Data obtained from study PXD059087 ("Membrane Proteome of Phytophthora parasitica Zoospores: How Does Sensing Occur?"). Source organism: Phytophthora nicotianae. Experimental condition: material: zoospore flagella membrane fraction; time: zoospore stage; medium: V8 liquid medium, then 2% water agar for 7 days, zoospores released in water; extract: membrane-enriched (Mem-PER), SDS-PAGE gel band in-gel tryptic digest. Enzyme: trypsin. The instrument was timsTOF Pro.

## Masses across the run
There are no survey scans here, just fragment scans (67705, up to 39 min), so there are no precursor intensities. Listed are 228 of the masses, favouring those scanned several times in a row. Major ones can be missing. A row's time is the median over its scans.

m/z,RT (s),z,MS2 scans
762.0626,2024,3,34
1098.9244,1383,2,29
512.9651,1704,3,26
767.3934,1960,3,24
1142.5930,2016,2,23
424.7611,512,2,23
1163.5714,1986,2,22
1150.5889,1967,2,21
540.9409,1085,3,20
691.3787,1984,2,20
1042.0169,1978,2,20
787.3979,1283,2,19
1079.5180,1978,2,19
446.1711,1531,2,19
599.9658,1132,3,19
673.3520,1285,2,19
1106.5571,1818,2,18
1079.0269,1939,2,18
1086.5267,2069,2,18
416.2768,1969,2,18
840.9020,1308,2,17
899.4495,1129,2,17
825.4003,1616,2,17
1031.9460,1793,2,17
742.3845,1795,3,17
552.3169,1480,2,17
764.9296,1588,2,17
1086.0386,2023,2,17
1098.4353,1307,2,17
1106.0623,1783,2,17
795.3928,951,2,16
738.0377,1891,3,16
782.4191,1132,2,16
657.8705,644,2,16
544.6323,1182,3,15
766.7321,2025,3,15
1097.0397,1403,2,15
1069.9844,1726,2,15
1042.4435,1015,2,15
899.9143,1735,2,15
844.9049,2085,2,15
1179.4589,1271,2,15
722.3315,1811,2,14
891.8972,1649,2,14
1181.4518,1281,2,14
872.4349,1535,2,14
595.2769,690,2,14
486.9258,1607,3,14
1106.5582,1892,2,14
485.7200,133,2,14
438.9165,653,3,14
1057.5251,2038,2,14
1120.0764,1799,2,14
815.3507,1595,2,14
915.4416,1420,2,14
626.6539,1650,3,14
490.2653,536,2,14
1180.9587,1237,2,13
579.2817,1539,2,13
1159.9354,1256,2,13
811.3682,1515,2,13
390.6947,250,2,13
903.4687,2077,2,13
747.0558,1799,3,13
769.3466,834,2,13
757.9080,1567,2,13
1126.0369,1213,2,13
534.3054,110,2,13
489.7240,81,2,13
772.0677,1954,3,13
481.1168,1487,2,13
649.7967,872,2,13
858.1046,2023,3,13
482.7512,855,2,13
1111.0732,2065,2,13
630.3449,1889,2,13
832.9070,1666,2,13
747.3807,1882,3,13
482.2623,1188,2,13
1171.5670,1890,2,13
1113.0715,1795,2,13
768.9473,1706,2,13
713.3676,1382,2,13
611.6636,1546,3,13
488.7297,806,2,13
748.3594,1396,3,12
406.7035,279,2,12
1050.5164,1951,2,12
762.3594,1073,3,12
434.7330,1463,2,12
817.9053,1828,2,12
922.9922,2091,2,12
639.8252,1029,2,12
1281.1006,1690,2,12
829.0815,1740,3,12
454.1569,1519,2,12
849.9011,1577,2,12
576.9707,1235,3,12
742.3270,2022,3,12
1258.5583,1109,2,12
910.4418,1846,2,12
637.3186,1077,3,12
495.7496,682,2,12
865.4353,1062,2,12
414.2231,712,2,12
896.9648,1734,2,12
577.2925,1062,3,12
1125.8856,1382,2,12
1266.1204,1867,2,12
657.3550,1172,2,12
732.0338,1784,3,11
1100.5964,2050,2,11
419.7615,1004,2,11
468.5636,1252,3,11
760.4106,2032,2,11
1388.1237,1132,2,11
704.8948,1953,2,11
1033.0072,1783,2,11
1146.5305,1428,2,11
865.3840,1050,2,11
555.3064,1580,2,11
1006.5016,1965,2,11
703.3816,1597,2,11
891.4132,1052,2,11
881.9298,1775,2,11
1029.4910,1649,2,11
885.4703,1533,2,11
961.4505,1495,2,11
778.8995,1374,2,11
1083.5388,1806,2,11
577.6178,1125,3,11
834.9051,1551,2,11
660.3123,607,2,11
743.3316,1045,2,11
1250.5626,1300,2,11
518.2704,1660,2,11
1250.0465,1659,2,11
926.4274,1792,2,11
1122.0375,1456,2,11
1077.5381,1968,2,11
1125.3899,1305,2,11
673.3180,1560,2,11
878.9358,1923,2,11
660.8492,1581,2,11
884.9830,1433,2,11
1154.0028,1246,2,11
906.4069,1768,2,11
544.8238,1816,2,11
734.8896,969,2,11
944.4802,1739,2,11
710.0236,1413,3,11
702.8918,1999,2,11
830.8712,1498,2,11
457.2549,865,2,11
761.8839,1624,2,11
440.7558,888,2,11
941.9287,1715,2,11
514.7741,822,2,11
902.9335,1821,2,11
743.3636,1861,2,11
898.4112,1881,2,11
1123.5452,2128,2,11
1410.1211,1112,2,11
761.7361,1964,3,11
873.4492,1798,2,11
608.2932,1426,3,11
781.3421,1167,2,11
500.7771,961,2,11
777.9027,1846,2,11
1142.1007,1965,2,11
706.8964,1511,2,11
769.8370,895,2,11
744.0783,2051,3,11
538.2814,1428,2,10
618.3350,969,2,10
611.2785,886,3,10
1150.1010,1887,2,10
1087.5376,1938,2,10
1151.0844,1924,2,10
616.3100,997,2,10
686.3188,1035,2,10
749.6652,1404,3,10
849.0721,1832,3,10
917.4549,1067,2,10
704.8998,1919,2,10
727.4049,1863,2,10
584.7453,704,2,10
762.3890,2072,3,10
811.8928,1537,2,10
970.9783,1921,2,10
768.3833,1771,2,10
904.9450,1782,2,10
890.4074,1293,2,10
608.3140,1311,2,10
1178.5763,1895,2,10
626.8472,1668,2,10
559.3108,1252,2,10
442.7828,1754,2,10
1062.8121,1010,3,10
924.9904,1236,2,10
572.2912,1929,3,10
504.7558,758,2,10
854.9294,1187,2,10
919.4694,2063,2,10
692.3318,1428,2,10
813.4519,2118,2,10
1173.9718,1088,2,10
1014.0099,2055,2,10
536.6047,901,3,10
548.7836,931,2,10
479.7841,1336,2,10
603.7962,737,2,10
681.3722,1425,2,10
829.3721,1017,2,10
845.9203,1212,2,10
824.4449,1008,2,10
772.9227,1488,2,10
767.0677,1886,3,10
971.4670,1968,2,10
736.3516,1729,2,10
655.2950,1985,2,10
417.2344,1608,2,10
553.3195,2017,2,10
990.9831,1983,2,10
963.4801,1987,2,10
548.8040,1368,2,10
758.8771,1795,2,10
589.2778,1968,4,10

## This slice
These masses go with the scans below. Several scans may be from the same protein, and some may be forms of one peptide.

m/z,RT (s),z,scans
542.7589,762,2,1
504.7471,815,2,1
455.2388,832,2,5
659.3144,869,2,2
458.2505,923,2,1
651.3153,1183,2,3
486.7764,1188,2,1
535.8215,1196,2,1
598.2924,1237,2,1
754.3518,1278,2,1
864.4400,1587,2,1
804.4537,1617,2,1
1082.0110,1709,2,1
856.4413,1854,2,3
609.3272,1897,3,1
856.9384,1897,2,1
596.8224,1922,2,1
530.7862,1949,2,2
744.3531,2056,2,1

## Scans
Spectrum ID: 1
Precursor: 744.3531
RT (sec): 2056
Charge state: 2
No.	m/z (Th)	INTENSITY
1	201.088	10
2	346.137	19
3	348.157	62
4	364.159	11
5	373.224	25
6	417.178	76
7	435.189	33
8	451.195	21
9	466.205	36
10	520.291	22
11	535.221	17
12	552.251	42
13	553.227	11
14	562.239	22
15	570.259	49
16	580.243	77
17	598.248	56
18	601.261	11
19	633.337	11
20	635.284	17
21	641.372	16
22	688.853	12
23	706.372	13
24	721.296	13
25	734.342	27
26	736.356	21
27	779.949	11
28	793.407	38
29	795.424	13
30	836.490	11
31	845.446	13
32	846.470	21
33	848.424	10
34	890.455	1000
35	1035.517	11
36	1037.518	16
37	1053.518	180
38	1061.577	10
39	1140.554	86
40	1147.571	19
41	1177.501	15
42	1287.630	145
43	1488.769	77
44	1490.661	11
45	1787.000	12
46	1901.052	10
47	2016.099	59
Ranking:
1) AEFSYPSWFTPR: very high, 99%
Source protein: non-specific serine/threonine protein kinase (AM588_10007629, A0A0W8D991)
What each peak is: 201.088 b2, 348.157 b3, 373.224 y3, 417.178 b4-H2O, 435.189 b4, 520.291 y4, 570.259 a5, 580.243 b5-H2O, 598.248 b5, 706.372 y5, 793.407 y6, 890.455 y7, 1035.517 y8-H2O, 1053.518 y8, 1140.554 y9, 1287.630 y10

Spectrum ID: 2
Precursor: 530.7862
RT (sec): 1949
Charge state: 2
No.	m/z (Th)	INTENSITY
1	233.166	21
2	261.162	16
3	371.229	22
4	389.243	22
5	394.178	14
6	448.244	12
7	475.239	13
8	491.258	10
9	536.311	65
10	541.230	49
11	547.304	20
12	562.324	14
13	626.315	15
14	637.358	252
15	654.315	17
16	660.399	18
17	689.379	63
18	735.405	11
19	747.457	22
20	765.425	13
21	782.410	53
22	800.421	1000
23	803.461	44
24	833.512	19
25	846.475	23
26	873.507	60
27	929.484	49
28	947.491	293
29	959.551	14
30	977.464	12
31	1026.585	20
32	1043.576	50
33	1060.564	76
Ranking:
1) LFYTFEIK: high, 90%
Source protein: Rho GDP-dissociation inhibitor (L917_07407, W2LDE5)
What each peak is: 233.166 a2, 261.162 b2, 371.229 y3-H2O, 389.243 y3, 536.311 y4, 541.230 YTFE internal, 637.358 y5, 782.410 y6-H2O, 800.421 y6, 929.484 y7-H2O, 947.491 y7

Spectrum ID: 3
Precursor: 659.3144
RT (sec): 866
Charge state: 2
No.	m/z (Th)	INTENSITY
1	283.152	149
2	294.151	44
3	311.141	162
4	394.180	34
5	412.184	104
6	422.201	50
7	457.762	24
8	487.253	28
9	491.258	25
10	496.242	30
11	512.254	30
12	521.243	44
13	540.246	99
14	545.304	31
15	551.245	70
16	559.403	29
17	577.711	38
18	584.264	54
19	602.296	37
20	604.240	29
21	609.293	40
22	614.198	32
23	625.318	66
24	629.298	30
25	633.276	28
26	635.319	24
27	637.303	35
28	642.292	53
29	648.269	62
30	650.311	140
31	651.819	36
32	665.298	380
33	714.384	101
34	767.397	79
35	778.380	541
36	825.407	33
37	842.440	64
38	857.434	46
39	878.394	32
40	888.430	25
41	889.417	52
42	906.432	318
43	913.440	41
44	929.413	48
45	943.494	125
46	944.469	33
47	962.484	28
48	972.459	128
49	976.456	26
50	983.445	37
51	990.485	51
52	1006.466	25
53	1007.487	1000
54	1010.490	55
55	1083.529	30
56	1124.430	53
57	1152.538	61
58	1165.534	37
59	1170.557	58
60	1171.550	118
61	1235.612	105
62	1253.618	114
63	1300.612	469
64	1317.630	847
Ranking:
1) FYTQLNEQM(+15.99)K: very high, 99%
Source protein: non-specific serine/threonine protein kinase (AM588_10007629, A0A0W8D991)
What each peak is: 294.151 y2, 311.141 b2, 394.180 b3-H2O, 412.184 b3, 422.201 y3, 487.253 y4-CH4SO, 512.254 a4, 540.246 b4, 551.245 y4, 635.319 b5-H2O, 648.269 y5-NH3, 650.311 precursor-H2O^2, 665.298 y5, 714.384 y6-CH4SO, 778.380 y6, 842.440 y7-CH4SO, 878.394 b7-H2O, 888.430 y7-H2O, 889.417 y7-NH3, 906.432 y7, 943.494 y8-CH4SO, 1006.466 b8-H2O, 1007.487 y8, 1152.538 y9-H2O, 1170.557 y9

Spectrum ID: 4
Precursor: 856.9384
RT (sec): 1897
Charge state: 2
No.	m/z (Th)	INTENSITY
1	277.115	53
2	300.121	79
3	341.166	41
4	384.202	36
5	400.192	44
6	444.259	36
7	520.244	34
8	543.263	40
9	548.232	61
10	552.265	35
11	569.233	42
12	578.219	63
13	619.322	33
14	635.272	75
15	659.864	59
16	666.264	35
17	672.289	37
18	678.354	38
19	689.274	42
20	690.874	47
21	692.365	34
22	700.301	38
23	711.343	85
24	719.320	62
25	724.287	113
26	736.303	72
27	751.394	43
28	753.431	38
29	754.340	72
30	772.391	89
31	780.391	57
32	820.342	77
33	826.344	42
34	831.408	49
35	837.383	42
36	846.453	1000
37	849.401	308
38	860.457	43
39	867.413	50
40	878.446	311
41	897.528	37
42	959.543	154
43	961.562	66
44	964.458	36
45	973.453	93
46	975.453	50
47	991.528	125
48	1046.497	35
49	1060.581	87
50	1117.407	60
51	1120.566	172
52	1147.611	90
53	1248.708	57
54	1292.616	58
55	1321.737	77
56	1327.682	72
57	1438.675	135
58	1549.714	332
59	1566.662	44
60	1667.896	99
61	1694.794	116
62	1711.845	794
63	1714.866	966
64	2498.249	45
Ranking:
1) STQ(+0.98)FTSTIPAASIMTR: high, 90%
Source protein: non-specific serine/threonine protein kinase (AM588_10007629, A0A0W8D991)
What each peak is: 300.121 b3-H2O, 548.232 b5-H2O, 635.272 b6-H2O, 678.354 y6, 736.303 b7-H2O, 754.340 b7, 846.453 y8, 849.401 b8-H2O, 867.413 b8, 959.543 y9, 964.458 b9, 1060.581 y10, 1147.611 y11

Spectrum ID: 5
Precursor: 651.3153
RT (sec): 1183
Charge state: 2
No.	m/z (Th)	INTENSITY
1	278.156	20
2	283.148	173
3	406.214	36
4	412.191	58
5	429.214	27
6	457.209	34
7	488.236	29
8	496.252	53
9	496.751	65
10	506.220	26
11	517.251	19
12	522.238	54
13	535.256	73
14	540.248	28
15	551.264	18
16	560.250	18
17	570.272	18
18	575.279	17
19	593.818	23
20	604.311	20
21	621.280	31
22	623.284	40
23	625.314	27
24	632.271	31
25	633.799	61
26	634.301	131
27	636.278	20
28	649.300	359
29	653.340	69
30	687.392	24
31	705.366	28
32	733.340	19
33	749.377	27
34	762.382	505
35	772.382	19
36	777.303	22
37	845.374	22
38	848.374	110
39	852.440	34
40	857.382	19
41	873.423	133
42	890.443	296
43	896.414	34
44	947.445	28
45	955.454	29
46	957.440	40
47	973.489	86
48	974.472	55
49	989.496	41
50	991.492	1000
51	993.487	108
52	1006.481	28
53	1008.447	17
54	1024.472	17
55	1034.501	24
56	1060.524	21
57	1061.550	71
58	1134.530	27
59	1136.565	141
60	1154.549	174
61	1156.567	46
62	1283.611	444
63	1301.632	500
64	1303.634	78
Compared with scan 3, this peptide measures about 16.00 Da lighter. The peaks in common include scan 3's b3 and b4. Shifted by that mass: that scan's y2 to 278.156, y4 to 535.256, y5 to 649.300, y6 to 762.382, y7 to 890.443.
Ranking:
1) FYTQLNEQMK: very high, 99%
Source protein: non-specific serine/threonine protein kinase (AM588_10007629, A0A0W8D991)
What each peak is: 278.156 y2, 283.148 a2, 406.214 y3, 412.191 b3, 496.252 y8^2, 496.751 y8^2+i, 517.251 y4-H2O, 522.238 b4-H2O, 535.256 y4, 540.248 b4, 632.271 y5-NH3, 649.300 y5, 653.340 b5, 762.382 y6, 873.423 y7-NH3, 890.443 y7, 896.414 b7, 973.489 y8-H2O, 974.472 y8-NH3, 991.492 y8, 1006.481 b8-H2O, 1024.472 b8, 1154.549 y9, 1301.632 precursor

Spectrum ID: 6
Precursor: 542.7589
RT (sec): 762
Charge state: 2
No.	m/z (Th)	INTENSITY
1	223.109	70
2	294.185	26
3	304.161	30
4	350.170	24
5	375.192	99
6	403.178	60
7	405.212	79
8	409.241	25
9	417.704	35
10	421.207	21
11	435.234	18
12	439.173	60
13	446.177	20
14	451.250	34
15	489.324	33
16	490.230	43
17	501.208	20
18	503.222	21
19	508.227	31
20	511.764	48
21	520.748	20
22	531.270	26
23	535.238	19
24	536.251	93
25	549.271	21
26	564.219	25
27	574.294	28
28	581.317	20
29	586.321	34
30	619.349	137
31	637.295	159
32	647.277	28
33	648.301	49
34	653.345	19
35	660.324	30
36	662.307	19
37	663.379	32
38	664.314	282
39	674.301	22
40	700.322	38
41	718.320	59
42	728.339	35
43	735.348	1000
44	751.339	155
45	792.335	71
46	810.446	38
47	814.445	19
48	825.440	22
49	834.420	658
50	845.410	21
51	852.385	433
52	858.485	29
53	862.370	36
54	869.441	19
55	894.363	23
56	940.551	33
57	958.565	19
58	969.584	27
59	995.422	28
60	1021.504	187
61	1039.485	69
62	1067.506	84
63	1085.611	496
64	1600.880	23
Ranking:
1) SYVAQMTER: very high, 99%
Source protein: Uncharacterized protein (AM587_10002008, A0A0W8C025)
What each peak is: 223.109 a2, 304.161 y2, 350.170 b3, 405.212 y3, 417.704 y7^2, 421.207 b4, 490.230 y8-H2O^2, 536.251 y4, 549.271 b5, 647.277 y5-NH3, 662.307 b6-H2O, 664.314 y5, 718.320 y6-NH3, 735.348 y6, 834.420 y7

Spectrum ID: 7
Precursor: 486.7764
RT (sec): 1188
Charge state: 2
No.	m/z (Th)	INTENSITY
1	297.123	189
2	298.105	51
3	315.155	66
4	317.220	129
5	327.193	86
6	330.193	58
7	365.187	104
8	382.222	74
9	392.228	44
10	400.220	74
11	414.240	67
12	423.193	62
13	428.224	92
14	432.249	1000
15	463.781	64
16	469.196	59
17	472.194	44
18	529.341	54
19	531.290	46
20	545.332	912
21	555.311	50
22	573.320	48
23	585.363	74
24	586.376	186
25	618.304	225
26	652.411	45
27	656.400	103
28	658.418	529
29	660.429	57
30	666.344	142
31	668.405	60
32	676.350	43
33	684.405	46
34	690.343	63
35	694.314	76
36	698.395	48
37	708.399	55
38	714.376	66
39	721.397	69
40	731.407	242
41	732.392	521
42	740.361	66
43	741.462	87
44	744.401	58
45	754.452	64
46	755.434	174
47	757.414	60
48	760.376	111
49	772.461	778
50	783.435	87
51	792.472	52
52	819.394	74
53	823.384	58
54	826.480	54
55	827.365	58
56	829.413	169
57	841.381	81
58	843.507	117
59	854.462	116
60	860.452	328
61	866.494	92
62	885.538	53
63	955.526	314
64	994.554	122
Ranking:
1) EANLIN(+0.98)GLK: very high, 99%
Source protein: Uncharacterized protein (AM587_10002008, A0A0W8C025)
What each peak is: 297.123 b3-H2O, 298.105 b3-NH3, 317.220 y3, 414.240 y4-H2O, 432.249 y4, 545.332 y5, 658.418 y6, 755.434 y7-NH3, 772.461 y7, 826.480 y8-NH3, 843.507 y8

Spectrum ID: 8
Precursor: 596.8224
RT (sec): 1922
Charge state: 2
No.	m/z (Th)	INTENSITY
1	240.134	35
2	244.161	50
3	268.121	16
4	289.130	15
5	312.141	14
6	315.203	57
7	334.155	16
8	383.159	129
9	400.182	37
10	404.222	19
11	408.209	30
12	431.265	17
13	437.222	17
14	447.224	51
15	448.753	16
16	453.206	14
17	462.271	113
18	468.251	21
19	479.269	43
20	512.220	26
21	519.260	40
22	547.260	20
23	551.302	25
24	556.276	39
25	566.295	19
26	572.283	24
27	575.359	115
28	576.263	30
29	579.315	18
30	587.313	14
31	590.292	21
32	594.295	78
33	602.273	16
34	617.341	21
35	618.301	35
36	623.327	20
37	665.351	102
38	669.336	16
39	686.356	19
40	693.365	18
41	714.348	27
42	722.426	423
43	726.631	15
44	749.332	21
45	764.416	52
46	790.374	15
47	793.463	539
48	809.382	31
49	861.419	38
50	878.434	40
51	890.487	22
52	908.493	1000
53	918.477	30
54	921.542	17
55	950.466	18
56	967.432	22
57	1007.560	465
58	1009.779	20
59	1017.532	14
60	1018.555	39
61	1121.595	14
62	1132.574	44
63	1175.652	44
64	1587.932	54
Ranking:
1) ANVDAFIFAPK: very high, 99%
Source protein: Uncharacterized protein (AM587_10002008, A0A0W8C025)
What each peak is: 244.161 y2, 315.203 y3, 383.159 b4-NH3, 400.182 b4, 447.224 DAFI internal, 453.206 b5-H2O, 462.271 y4, 479.269 AFIF internal, 575.359 y5, 714.348 b7-NH3, 722.426 y6, 793.463 y7, 861.419 b8-NH3, 878.434 b8, 890.487 y8-H2O, 908.493 y8, 1007.560 y9, 1121.595 y10

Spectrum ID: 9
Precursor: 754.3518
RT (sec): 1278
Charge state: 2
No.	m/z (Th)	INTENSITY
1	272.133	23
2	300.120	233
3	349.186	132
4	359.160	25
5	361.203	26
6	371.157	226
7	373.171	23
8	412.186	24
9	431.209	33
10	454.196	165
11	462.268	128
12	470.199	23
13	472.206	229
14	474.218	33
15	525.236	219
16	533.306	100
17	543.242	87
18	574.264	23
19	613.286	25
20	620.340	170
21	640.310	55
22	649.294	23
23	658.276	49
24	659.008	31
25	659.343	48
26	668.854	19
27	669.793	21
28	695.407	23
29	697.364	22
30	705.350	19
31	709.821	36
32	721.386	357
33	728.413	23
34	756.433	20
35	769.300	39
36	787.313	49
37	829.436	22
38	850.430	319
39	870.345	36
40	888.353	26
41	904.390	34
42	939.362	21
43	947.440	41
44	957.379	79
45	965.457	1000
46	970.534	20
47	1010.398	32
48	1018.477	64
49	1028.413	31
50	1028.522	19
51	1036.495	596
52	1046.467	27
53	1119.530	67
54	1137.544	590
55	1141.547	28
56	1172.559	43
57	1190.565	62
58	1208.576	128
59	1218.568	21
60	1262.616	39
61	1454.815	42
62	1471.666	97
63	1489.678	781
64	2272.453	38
Ranking:
1) (+42.01)-ADAATADETSAISSR: very high, 99%
Source protein: Rho GDP-dissociation inhibitor (L917_07407, W2LDE5)
What each peak is: 300.120 b3, 349.186 y3, 359.160 DAAT internal, 371.157 b4, 454.196 b5-H2O, 462.268 y4, 472.206 b5, 525.236 b6-H2O, 533.306 y5, 543.242 b6, 620.340 y6, 640.310 y13^2, 658.276 b7, 721.386 y7, 769.300 b8-H2O, 787.313 b8, 850.430 y8, 870.345 b9-H2O, 888.353 b9, 947.440 y9-H2O, 957.379 b10-H2O, 965.457 y9, 1018.477 y10-H2O, 1028.413 b11-H2O, 1036.495 y10, 1119.530 y11-H2O, 1137.544 y11, 1190.565 y12-H2O, 1208.576 y12

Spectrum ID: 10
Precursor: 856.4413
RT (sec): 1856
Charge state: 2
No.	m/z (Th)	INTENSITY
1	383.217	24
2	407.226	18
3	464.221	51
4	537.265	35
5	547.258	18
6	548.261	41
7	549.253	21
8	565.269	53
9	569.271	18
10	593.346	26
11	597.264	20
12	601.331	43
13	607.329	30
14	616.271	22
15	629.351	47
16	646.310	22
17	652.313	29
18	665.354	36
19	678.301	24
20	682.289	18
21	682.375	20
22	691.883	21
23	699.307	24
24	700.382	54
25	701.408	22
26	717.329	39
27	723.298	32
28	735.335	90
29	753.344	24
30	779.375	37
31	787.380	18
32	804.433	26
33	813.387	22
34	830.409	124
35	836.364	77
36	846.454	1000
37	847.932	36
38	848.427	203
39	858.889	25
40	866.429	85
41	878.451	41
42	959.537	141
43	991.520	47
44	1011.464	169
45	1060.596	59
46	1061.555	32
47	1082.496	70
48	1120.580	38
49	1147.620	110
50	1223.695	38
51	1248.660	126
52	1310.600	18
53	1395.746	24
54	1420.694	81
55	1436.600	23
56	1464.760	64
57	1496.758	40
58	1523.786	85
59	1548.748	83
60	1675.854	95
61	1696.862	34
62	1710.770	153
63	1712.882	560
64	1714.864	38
Against scan 4, the neutral mass is about 0.99 Da lighter. The peaks in common include scan 4's y8, y9, y10 and y11. Shifted by that mass: scan 4's b7 to 753.344, b8 to 866.429.
Ranking:
1) STQFTSTIPAASIMTR: very high, 99%
Source protein: non-specific serine/threonine protein kinase (AM588_10007629, A0A0W8D991)
What each peak is: 464.221 b4, 547.258 b5-H2O, 565.269 b5, 607.329 y5, 735.335 b7-H2O, 753.344 b7, 846.454 y8, 847.932 precursor-NH3^2, 848.427 b8-H2O, 866.429 b8, 959.537 y9, 1060.596 y10, 1147.620 y11, 1248.660 y12, 1395.746 y13, 1523.786 y14

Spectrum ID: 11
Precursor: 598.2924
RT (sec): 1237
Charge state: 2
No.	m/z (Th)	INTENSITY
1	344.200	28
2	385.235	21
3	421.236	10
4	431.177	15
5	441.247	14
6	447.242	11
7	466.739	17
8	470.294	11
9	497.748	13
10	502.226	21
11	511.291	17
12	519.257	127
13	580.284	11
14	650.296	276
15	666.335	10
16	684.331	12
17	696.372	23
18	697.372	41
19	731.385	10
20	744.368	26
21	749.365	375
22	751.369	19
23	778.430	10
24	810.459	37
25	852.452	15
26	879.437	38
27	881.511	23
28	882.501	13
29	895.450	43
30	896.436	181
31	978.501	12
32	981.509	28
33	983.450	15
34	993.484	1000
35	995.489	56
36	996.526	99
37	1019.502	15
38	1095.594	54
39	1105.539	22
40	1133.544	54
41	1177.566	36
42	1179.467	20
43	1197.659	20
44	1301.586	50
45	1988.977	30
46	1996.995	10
Ranking:
1) TTPFVMAEGSR: very high, 99%
Source protein: Rho GDP-dissociation inhibitor (L917_07407, W2LDE5)
What each peak is: 344.200 PFV internal, 502.226 y5-NH3, 519.257 y5, 650.296 y6, 749.365 y7, 896.436 y8, 993.484 y9

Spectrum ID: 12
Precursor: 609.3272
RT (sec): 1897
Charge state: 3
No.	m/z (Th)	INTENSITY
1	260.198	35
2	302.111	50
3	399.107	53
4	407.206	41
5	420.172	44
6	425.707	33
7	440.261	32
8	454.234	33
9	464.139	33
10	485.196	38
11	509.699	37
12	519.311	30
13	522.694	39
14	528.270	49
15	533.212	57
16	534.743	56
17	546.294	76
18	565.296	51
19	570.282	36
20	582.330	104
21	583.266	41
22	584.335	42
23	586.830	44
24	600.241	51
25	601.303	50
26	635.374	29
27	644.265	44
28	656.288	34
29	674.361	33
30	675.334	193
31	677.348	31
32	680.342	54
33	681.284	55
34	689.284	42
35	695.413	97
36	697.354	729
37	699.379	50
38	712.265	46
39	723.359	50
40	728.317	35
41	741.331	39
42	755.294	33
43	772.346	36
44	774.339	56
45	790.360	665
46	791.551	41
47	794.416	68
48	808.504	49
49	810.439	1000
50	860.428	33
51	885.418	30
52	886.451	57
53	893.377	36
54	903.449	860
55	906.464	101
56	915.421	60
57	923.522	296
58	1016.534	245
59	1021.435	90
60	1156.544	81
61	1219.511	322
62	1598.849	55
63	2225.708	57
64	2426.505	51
Ranking:
1) DLKPENLLLDENGDLK: high, 90%
Source protein: non-specific serine/threonine protein kinase (AM588_10007629, A0A0W8D991)
What each peak is: 260.198 y2, 454.234 PENL internal, 546.294 y5, 565.296 b5-H2O, 675.334 y6, 697.354 b6, 772.346 y7-H2O, 790.360 y7, 810.439 b7, 903.449 y8, 923.522 b8, 1016.534 y9

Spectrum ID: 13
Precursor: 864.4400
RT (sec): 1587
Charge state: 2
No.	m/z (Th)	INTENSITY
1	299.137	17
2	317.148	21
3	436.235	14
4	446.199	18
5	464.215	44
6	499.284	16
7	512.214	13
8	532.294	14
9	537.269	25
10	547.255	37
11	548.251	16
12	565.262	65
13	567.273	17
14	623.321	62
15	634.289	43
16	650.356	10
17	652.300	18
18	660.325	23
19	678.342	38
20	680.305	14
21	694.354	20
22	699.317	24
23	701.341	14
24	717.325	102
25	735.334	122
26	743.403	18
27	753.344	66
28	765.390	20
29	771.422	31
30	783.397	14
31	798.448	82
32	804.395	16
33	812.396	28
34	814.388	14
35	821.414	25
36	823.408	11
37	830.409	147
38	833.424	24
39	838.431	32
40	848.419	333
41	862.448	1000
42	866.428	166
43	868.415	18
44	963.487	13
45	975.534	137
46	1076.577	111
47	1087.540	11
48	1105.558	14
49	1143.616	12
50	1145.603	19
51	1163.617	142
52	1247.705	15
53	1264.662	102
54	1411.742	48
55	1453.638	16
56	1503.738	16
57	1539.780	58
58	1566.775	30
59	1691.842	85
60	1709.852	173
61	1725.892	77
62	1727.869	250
Relative to scan 10, this peptide measures about 16.00 Da heavier. The peaks in common include that scan's b4, b5, b7 and b8. Moved by the same mass: scan 10's y5 to 623.321, y8 to 862.448, y9 to 975.534, y10 to 1076.577, y11 to 1163.617.
Ranking:
1) STQFTSTIPAASIM(+15.99)TR: very high, 99%
Source protein: non-specific serine/threonine protein kinase (AM588_10007629, A0A0W8D991)
What each peak is: 299.137 b3-H2O, 317.148 b3, 446.199 b4-H2O, 464.215 b4, 537.269 a5, 547.255 b5-H2O, 565.262 b5, 623.321 y5, 634.289 b6-H2O, 652.300 b6, 694.354 y6, 735.334 b7-H2O, 753.344 b7, 765.390 y7, 798.448 y8-CH4SO, 812.396 y15-NH3^2, 838.431 a8, 848.419 b8-H2O, 862.448 y8, 866.428 b8, 963.487 b9, 975.534 y9, 1076.577 y10, 1087.540 b11-H2O, 1105.558 b11, 1145.603 y11-H2O, 1163.617 y11, 1264.662 y12, 1411.742 y13, 1539.780 y14, 1727.869 precursor

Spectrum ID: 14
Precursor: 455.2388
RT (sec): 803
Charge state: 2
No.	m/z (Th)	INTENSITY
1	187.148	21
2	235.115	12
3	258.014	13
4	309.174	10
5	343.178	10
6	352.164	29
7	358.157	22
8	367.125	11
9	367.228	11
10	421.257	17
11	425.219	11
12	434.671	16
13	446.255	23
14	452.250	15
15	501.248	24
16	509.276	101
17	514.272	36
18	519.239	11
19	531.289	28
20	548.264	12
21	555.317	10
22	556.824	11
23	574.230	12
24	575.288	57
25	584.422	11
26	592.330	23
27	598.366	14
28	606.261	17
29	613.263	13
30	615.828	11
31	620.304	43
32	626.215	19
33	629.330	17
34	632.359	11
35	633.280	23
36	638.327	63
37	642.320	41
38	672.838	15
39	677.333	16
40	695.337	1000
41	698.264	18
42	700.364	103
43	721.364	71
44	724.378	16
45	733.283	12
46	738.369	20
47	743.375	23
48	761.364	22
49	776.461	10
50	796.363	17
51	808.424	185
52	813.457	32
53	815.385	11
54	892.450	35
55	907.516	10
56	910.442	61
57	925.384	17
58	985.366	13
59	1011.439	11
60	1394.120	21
Ranking:
1) TLGEGTFGK: very high, 99%
Source protein: non-specific serine/threonine protein kinase (AM588_10007629, A0A0W8D991)
What each peak is: 187.148 a2, 452.250 y4, 509.276 y5, 620.304 y6-H2O, 638.327 y6, 677.333 y7-H2O, 695.337 y7, 808.424 y8

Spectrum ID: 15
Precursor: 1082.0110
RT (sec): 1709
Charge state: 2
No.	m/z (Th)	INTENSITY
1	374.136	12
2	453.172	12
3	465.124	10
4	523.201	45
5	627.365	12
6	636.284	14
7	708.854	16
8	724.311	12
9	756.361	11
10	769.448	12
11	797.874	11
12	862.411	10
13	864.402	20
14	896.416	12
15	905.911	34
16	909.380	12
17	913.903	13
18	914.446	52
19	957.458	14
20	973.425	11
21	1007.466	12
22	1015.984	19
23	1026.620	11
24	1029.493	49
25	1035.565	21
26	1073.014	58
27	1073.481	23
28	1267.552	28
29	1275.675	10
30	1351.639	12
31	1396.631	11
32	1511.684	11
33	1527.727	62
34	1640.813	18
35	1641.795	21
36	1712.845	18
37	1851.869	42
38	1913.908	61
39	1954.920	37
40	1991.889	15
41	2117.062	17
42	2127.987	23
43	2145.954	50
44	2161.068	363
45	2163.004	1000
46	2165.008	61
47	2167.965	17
Ranking:
1) FYTQLNEQM(+15.99)KDLIADSGSS: high, 90%
Source protein: non-specific serine/threonine protein kinase (AM588_10007629, A0A0W8D991)
What each peak is: 523.201 y6, 636.284 y7, 864.402 y9, 896.416 b7, 957.458 b16^2, 1007.466 b8-NH3, 1029.493 b18^2, 1073.014 precursor-H2O^2, 1073.481 precursor-NH3^2, 1396.631 y13, 1527.727 b12, 1640.813 b13, 1913.908 b16, 2163.004 precursor

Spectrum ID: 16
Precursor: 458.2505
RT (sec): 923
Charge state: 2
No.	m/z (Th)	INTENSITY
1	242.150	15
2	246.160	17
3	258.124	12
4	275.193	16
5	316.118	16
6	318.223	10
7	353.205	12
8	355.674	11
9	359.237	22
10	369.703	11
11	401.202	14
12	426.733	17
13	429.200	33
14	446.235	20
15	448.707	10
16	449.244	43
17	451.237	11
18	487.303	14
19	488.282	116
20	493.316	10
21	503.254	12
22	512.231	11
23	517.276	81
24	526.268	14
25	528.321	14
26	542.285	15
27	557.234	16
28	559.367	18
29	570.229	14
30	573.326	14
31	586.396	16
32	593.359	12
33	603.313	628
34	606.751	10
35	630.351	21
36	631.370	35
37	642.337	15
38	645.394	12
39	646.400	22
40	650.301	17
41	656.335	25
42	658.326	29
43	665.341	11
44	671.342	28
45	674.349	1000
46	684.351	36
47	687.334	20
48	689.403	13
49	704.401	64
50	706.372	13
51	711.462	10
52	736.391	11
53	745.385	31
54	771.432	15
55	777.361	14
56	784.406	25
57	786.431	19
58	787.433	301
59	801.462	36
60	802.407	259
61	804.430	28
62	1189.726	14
Ranking:
1) GALADEIAR: very high, 98%
Source protein: Mitochondrial Carrier (MC) Family (AM587_10008526, W2LYM0)
What each peak is: 242.150 b3, 246.160 y2, 359.237 y3, 429.200 LADE internal, 449.244 precursor-H2O^2, 488.282 y4, 603.313 y5, 656.335 y6-H2O, 674.349 y6, 787.433 y7

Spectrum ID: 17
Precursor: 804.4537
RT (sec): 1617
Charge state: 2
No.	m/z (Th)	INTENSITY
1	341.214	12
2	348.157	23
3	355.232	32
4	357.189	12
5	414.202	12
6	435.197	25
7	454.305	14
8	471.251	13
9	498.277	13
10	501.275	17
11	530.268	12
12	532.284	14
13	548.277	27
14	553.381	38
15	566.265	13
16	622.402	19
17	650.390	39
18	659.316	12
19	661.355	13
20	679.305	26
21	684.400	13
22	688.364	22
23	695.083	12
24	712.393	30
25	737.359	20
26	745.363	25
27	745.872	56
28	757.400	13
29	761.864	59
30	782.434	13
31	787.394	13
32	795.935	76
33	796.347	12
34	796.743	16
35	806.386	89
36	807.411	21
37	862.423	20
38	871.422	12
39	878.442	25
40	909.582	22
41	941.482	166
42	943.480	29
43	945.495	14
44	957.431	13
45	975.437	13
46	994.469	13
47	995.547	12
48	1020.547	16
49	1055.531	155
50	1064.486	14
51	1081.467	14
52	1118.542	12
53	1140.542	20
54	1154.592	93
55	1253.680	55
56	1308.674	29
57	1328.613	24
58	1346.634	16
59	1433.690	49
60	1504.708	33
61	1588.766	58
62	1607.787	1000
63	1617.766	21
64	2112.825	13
Ranking:
1) AIGIVVNPQEQNLGR: high, 90%
Source protein: PH domain-containing protein (L914_13713, W2MXY8)
What each peak is: 355.232 b4, 414.202 y7-NH3^2, 454.305 b5, 471.251 y8^2, 553.381 b6, 650.390 b7-NH3, 712.393 y13^2, 795.935 precursor-NH3^2, 941.482 y8, 1055.531 y9, 1154.592 y10, 1253.680 y11

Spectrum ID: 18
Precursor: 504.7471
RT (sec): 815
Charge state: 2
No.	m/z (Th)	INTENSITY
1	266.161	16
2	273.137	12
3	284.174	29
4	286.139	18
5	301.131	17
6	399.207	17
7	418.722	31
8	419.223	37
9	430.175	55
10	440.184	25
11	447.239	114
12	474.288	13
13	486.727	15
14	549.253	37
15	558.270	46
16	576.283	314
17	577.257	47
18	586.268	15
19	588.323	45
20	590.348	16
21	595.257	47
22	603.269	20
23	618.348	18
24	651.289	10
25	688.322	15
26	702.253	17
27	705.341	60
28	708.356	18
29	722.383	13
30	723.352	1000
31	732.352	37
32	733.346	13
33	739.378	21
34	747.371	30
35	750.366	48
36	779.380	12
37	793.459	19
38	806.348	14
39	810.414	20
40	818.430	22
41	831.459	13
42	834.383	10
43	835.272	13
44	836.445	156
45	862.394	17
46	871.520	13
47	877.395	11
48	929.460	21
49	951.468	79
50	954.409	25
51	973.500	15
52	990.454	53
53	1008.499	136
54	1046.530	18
Ranking:
1) GDIFEYHK: very high, 98%
Source protein: non-specific serine/threonine protein kinase (AM588_10007629, A0A0W8D991)
What each peak is: 266.161 y2-H2O, 273.137 YH-CO internal, 284.174 y2, 286.139 b3, 301.131 YH internal, 418.722 y6^2, 430.175 EYH internal, 440.184 FEY internal, 447.239 y3, 558.270 y4-H2O, 576.283 y4, 705.341 y5-H2O, 723.352 y5, 818.430 y6-H2O, 836.445 y6, 951.468 y7

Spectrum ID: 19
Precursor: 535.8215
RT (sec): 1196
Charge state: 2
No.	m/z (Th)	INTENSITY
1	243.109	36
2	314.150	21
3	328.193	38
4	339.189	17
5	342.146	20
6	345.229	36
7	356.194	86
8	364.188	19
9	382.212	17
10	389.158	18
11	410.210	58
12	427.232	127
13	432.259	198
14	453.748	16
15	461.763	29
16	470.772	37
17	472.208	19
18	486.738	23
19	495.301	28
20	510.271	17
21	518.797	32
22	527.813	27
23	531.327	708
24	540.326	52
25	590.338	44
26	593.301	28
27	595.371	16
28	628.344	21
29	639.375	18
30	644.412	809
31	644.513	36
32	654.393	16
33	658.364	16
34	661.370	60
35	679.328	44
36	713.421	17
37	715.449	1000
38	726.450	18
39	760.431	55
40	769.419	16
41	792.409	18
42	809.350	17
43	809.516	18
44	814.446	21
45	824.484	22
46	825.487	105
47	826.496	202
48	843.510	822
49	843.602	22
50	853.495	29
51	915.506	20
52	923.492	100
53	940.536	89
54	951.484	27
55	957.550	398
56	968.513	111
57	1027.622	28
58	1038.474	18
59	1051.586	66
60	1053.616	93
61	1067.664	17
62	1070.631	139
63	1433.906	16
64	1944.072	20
Ranking:
1) INQAIVSGLR: very high, 99%
Source protein: Rho GDP-dissociation inhibitor (L917_07407, W2LDE5)
What each peak is: 243.109 NQ internal, 314.150 NQA internal, 345.229 y3, 356.194 b3, 427.232 b4, 432.259 y4, 531.327 y5, 644.412 y6, 715.449 y7, 843.510 y8, 957.550 y9, 1070.631 precursor

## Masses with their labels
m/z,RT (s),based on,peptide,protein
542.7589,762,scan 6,SYVAQMTER,Uncharacterized protein (A0A0W8C025)
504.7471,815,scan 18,GDIFEYHK,non-specific serine/threonine protein kinase (A0A0W8D991)
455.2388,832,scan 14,TLGEGTFGK,non-specific serine/threonine protein kinase (A0A0W8D991)
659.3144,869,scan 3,FYTQLNEQM(+15.99)K,non-specific serine/threonine protein kinase (A0A0W8D991)
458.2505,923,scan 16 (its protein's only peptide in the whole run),GALADEIAR,Mitochondrial Carrier (MC) Family (W2LYM0) (rests on one peptide)
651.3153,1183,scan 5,FYTQLNEQMK,non-specific serine/threonine protein kinase (A0A0W8D991)
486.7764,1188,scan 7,EANLIN(+0.98)GLK,Uncharacterized protein (A0A0W8C025)
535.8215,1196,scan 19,INQAIVSGLR,Rho GDP-dissociation inhibitor (W2LDE5)
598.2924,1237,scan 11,TTPFVMAEGSR,Rho GDP-dissociation inhibitor (W2LDE5)
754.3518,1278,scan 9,(+42.01)-ADAATADETSAISSR,Rho GDP-dissociation inhibitor (W2LDE5)
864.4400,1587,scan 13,STQFTSTIPAASIM(+15.99)TR,non-specific serine/threonine protein kinase (A0A0W8D991)
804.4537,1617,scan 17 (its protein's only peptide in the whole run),AIGIVVNPQEQNLGR,PH domain-containing protein (W2MXY8) (rests on one peptide)
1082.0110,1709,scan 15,FYTQLNEQM(+15.99)KDLIADSGSS,non-specific serine/threonine protein kinase (A0A0W8D991)
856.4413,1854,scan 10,STQFTSTIPAASIMTR,non-specific serine/threonine protein kinase (A0A0W8D991)
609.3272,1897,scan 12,DLKPENLLLDENGDLK,non-specific serine/threonine protein kinase (A0A0W8D991)
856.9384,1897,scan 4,STQ(+0.98)FTSTIPAASIMTR,non-specific serine/threonine protein kinase (A0A0W8D991)
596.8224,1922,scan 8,ANVDAFIFAPK,Uncharacterized protein (A0A0W8C025)
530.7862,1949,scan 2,LFYTFEIK,Rho GDP-dissociation inhibitor (W2LDE5)
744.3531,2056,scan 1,AEFSYPSWFTPR,non-specific serine/threonine protein kinase (A0A0W8D991)

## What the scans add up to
- Scans 1, 3, 4, 5, 10, 12, 13, 14, 15 and 18: 7 peptides of non-specific serine/threonine protein kinase (AM588_10007629, A0A0W8D991). These scans cover residues 130-138, 214-229, 314-325, 452-467 and 521-547 of its 547 residues.
- Scans 2, 9, 11 and 19: 4 peptides of Rho GDP-dissociation inhibitor (L917_07407, W2LDE5). These scans cover residues 2-16, 106-116, 125-134 and 201-208 of its 210 residues.
- Scans 6, 7 and 8: 3 peptides of Uncharacterized protein (AM587_10002008, A0A0W8C025). These scans cover residues 344-352, 383-393 and 1122-1130 of its 1186 residues.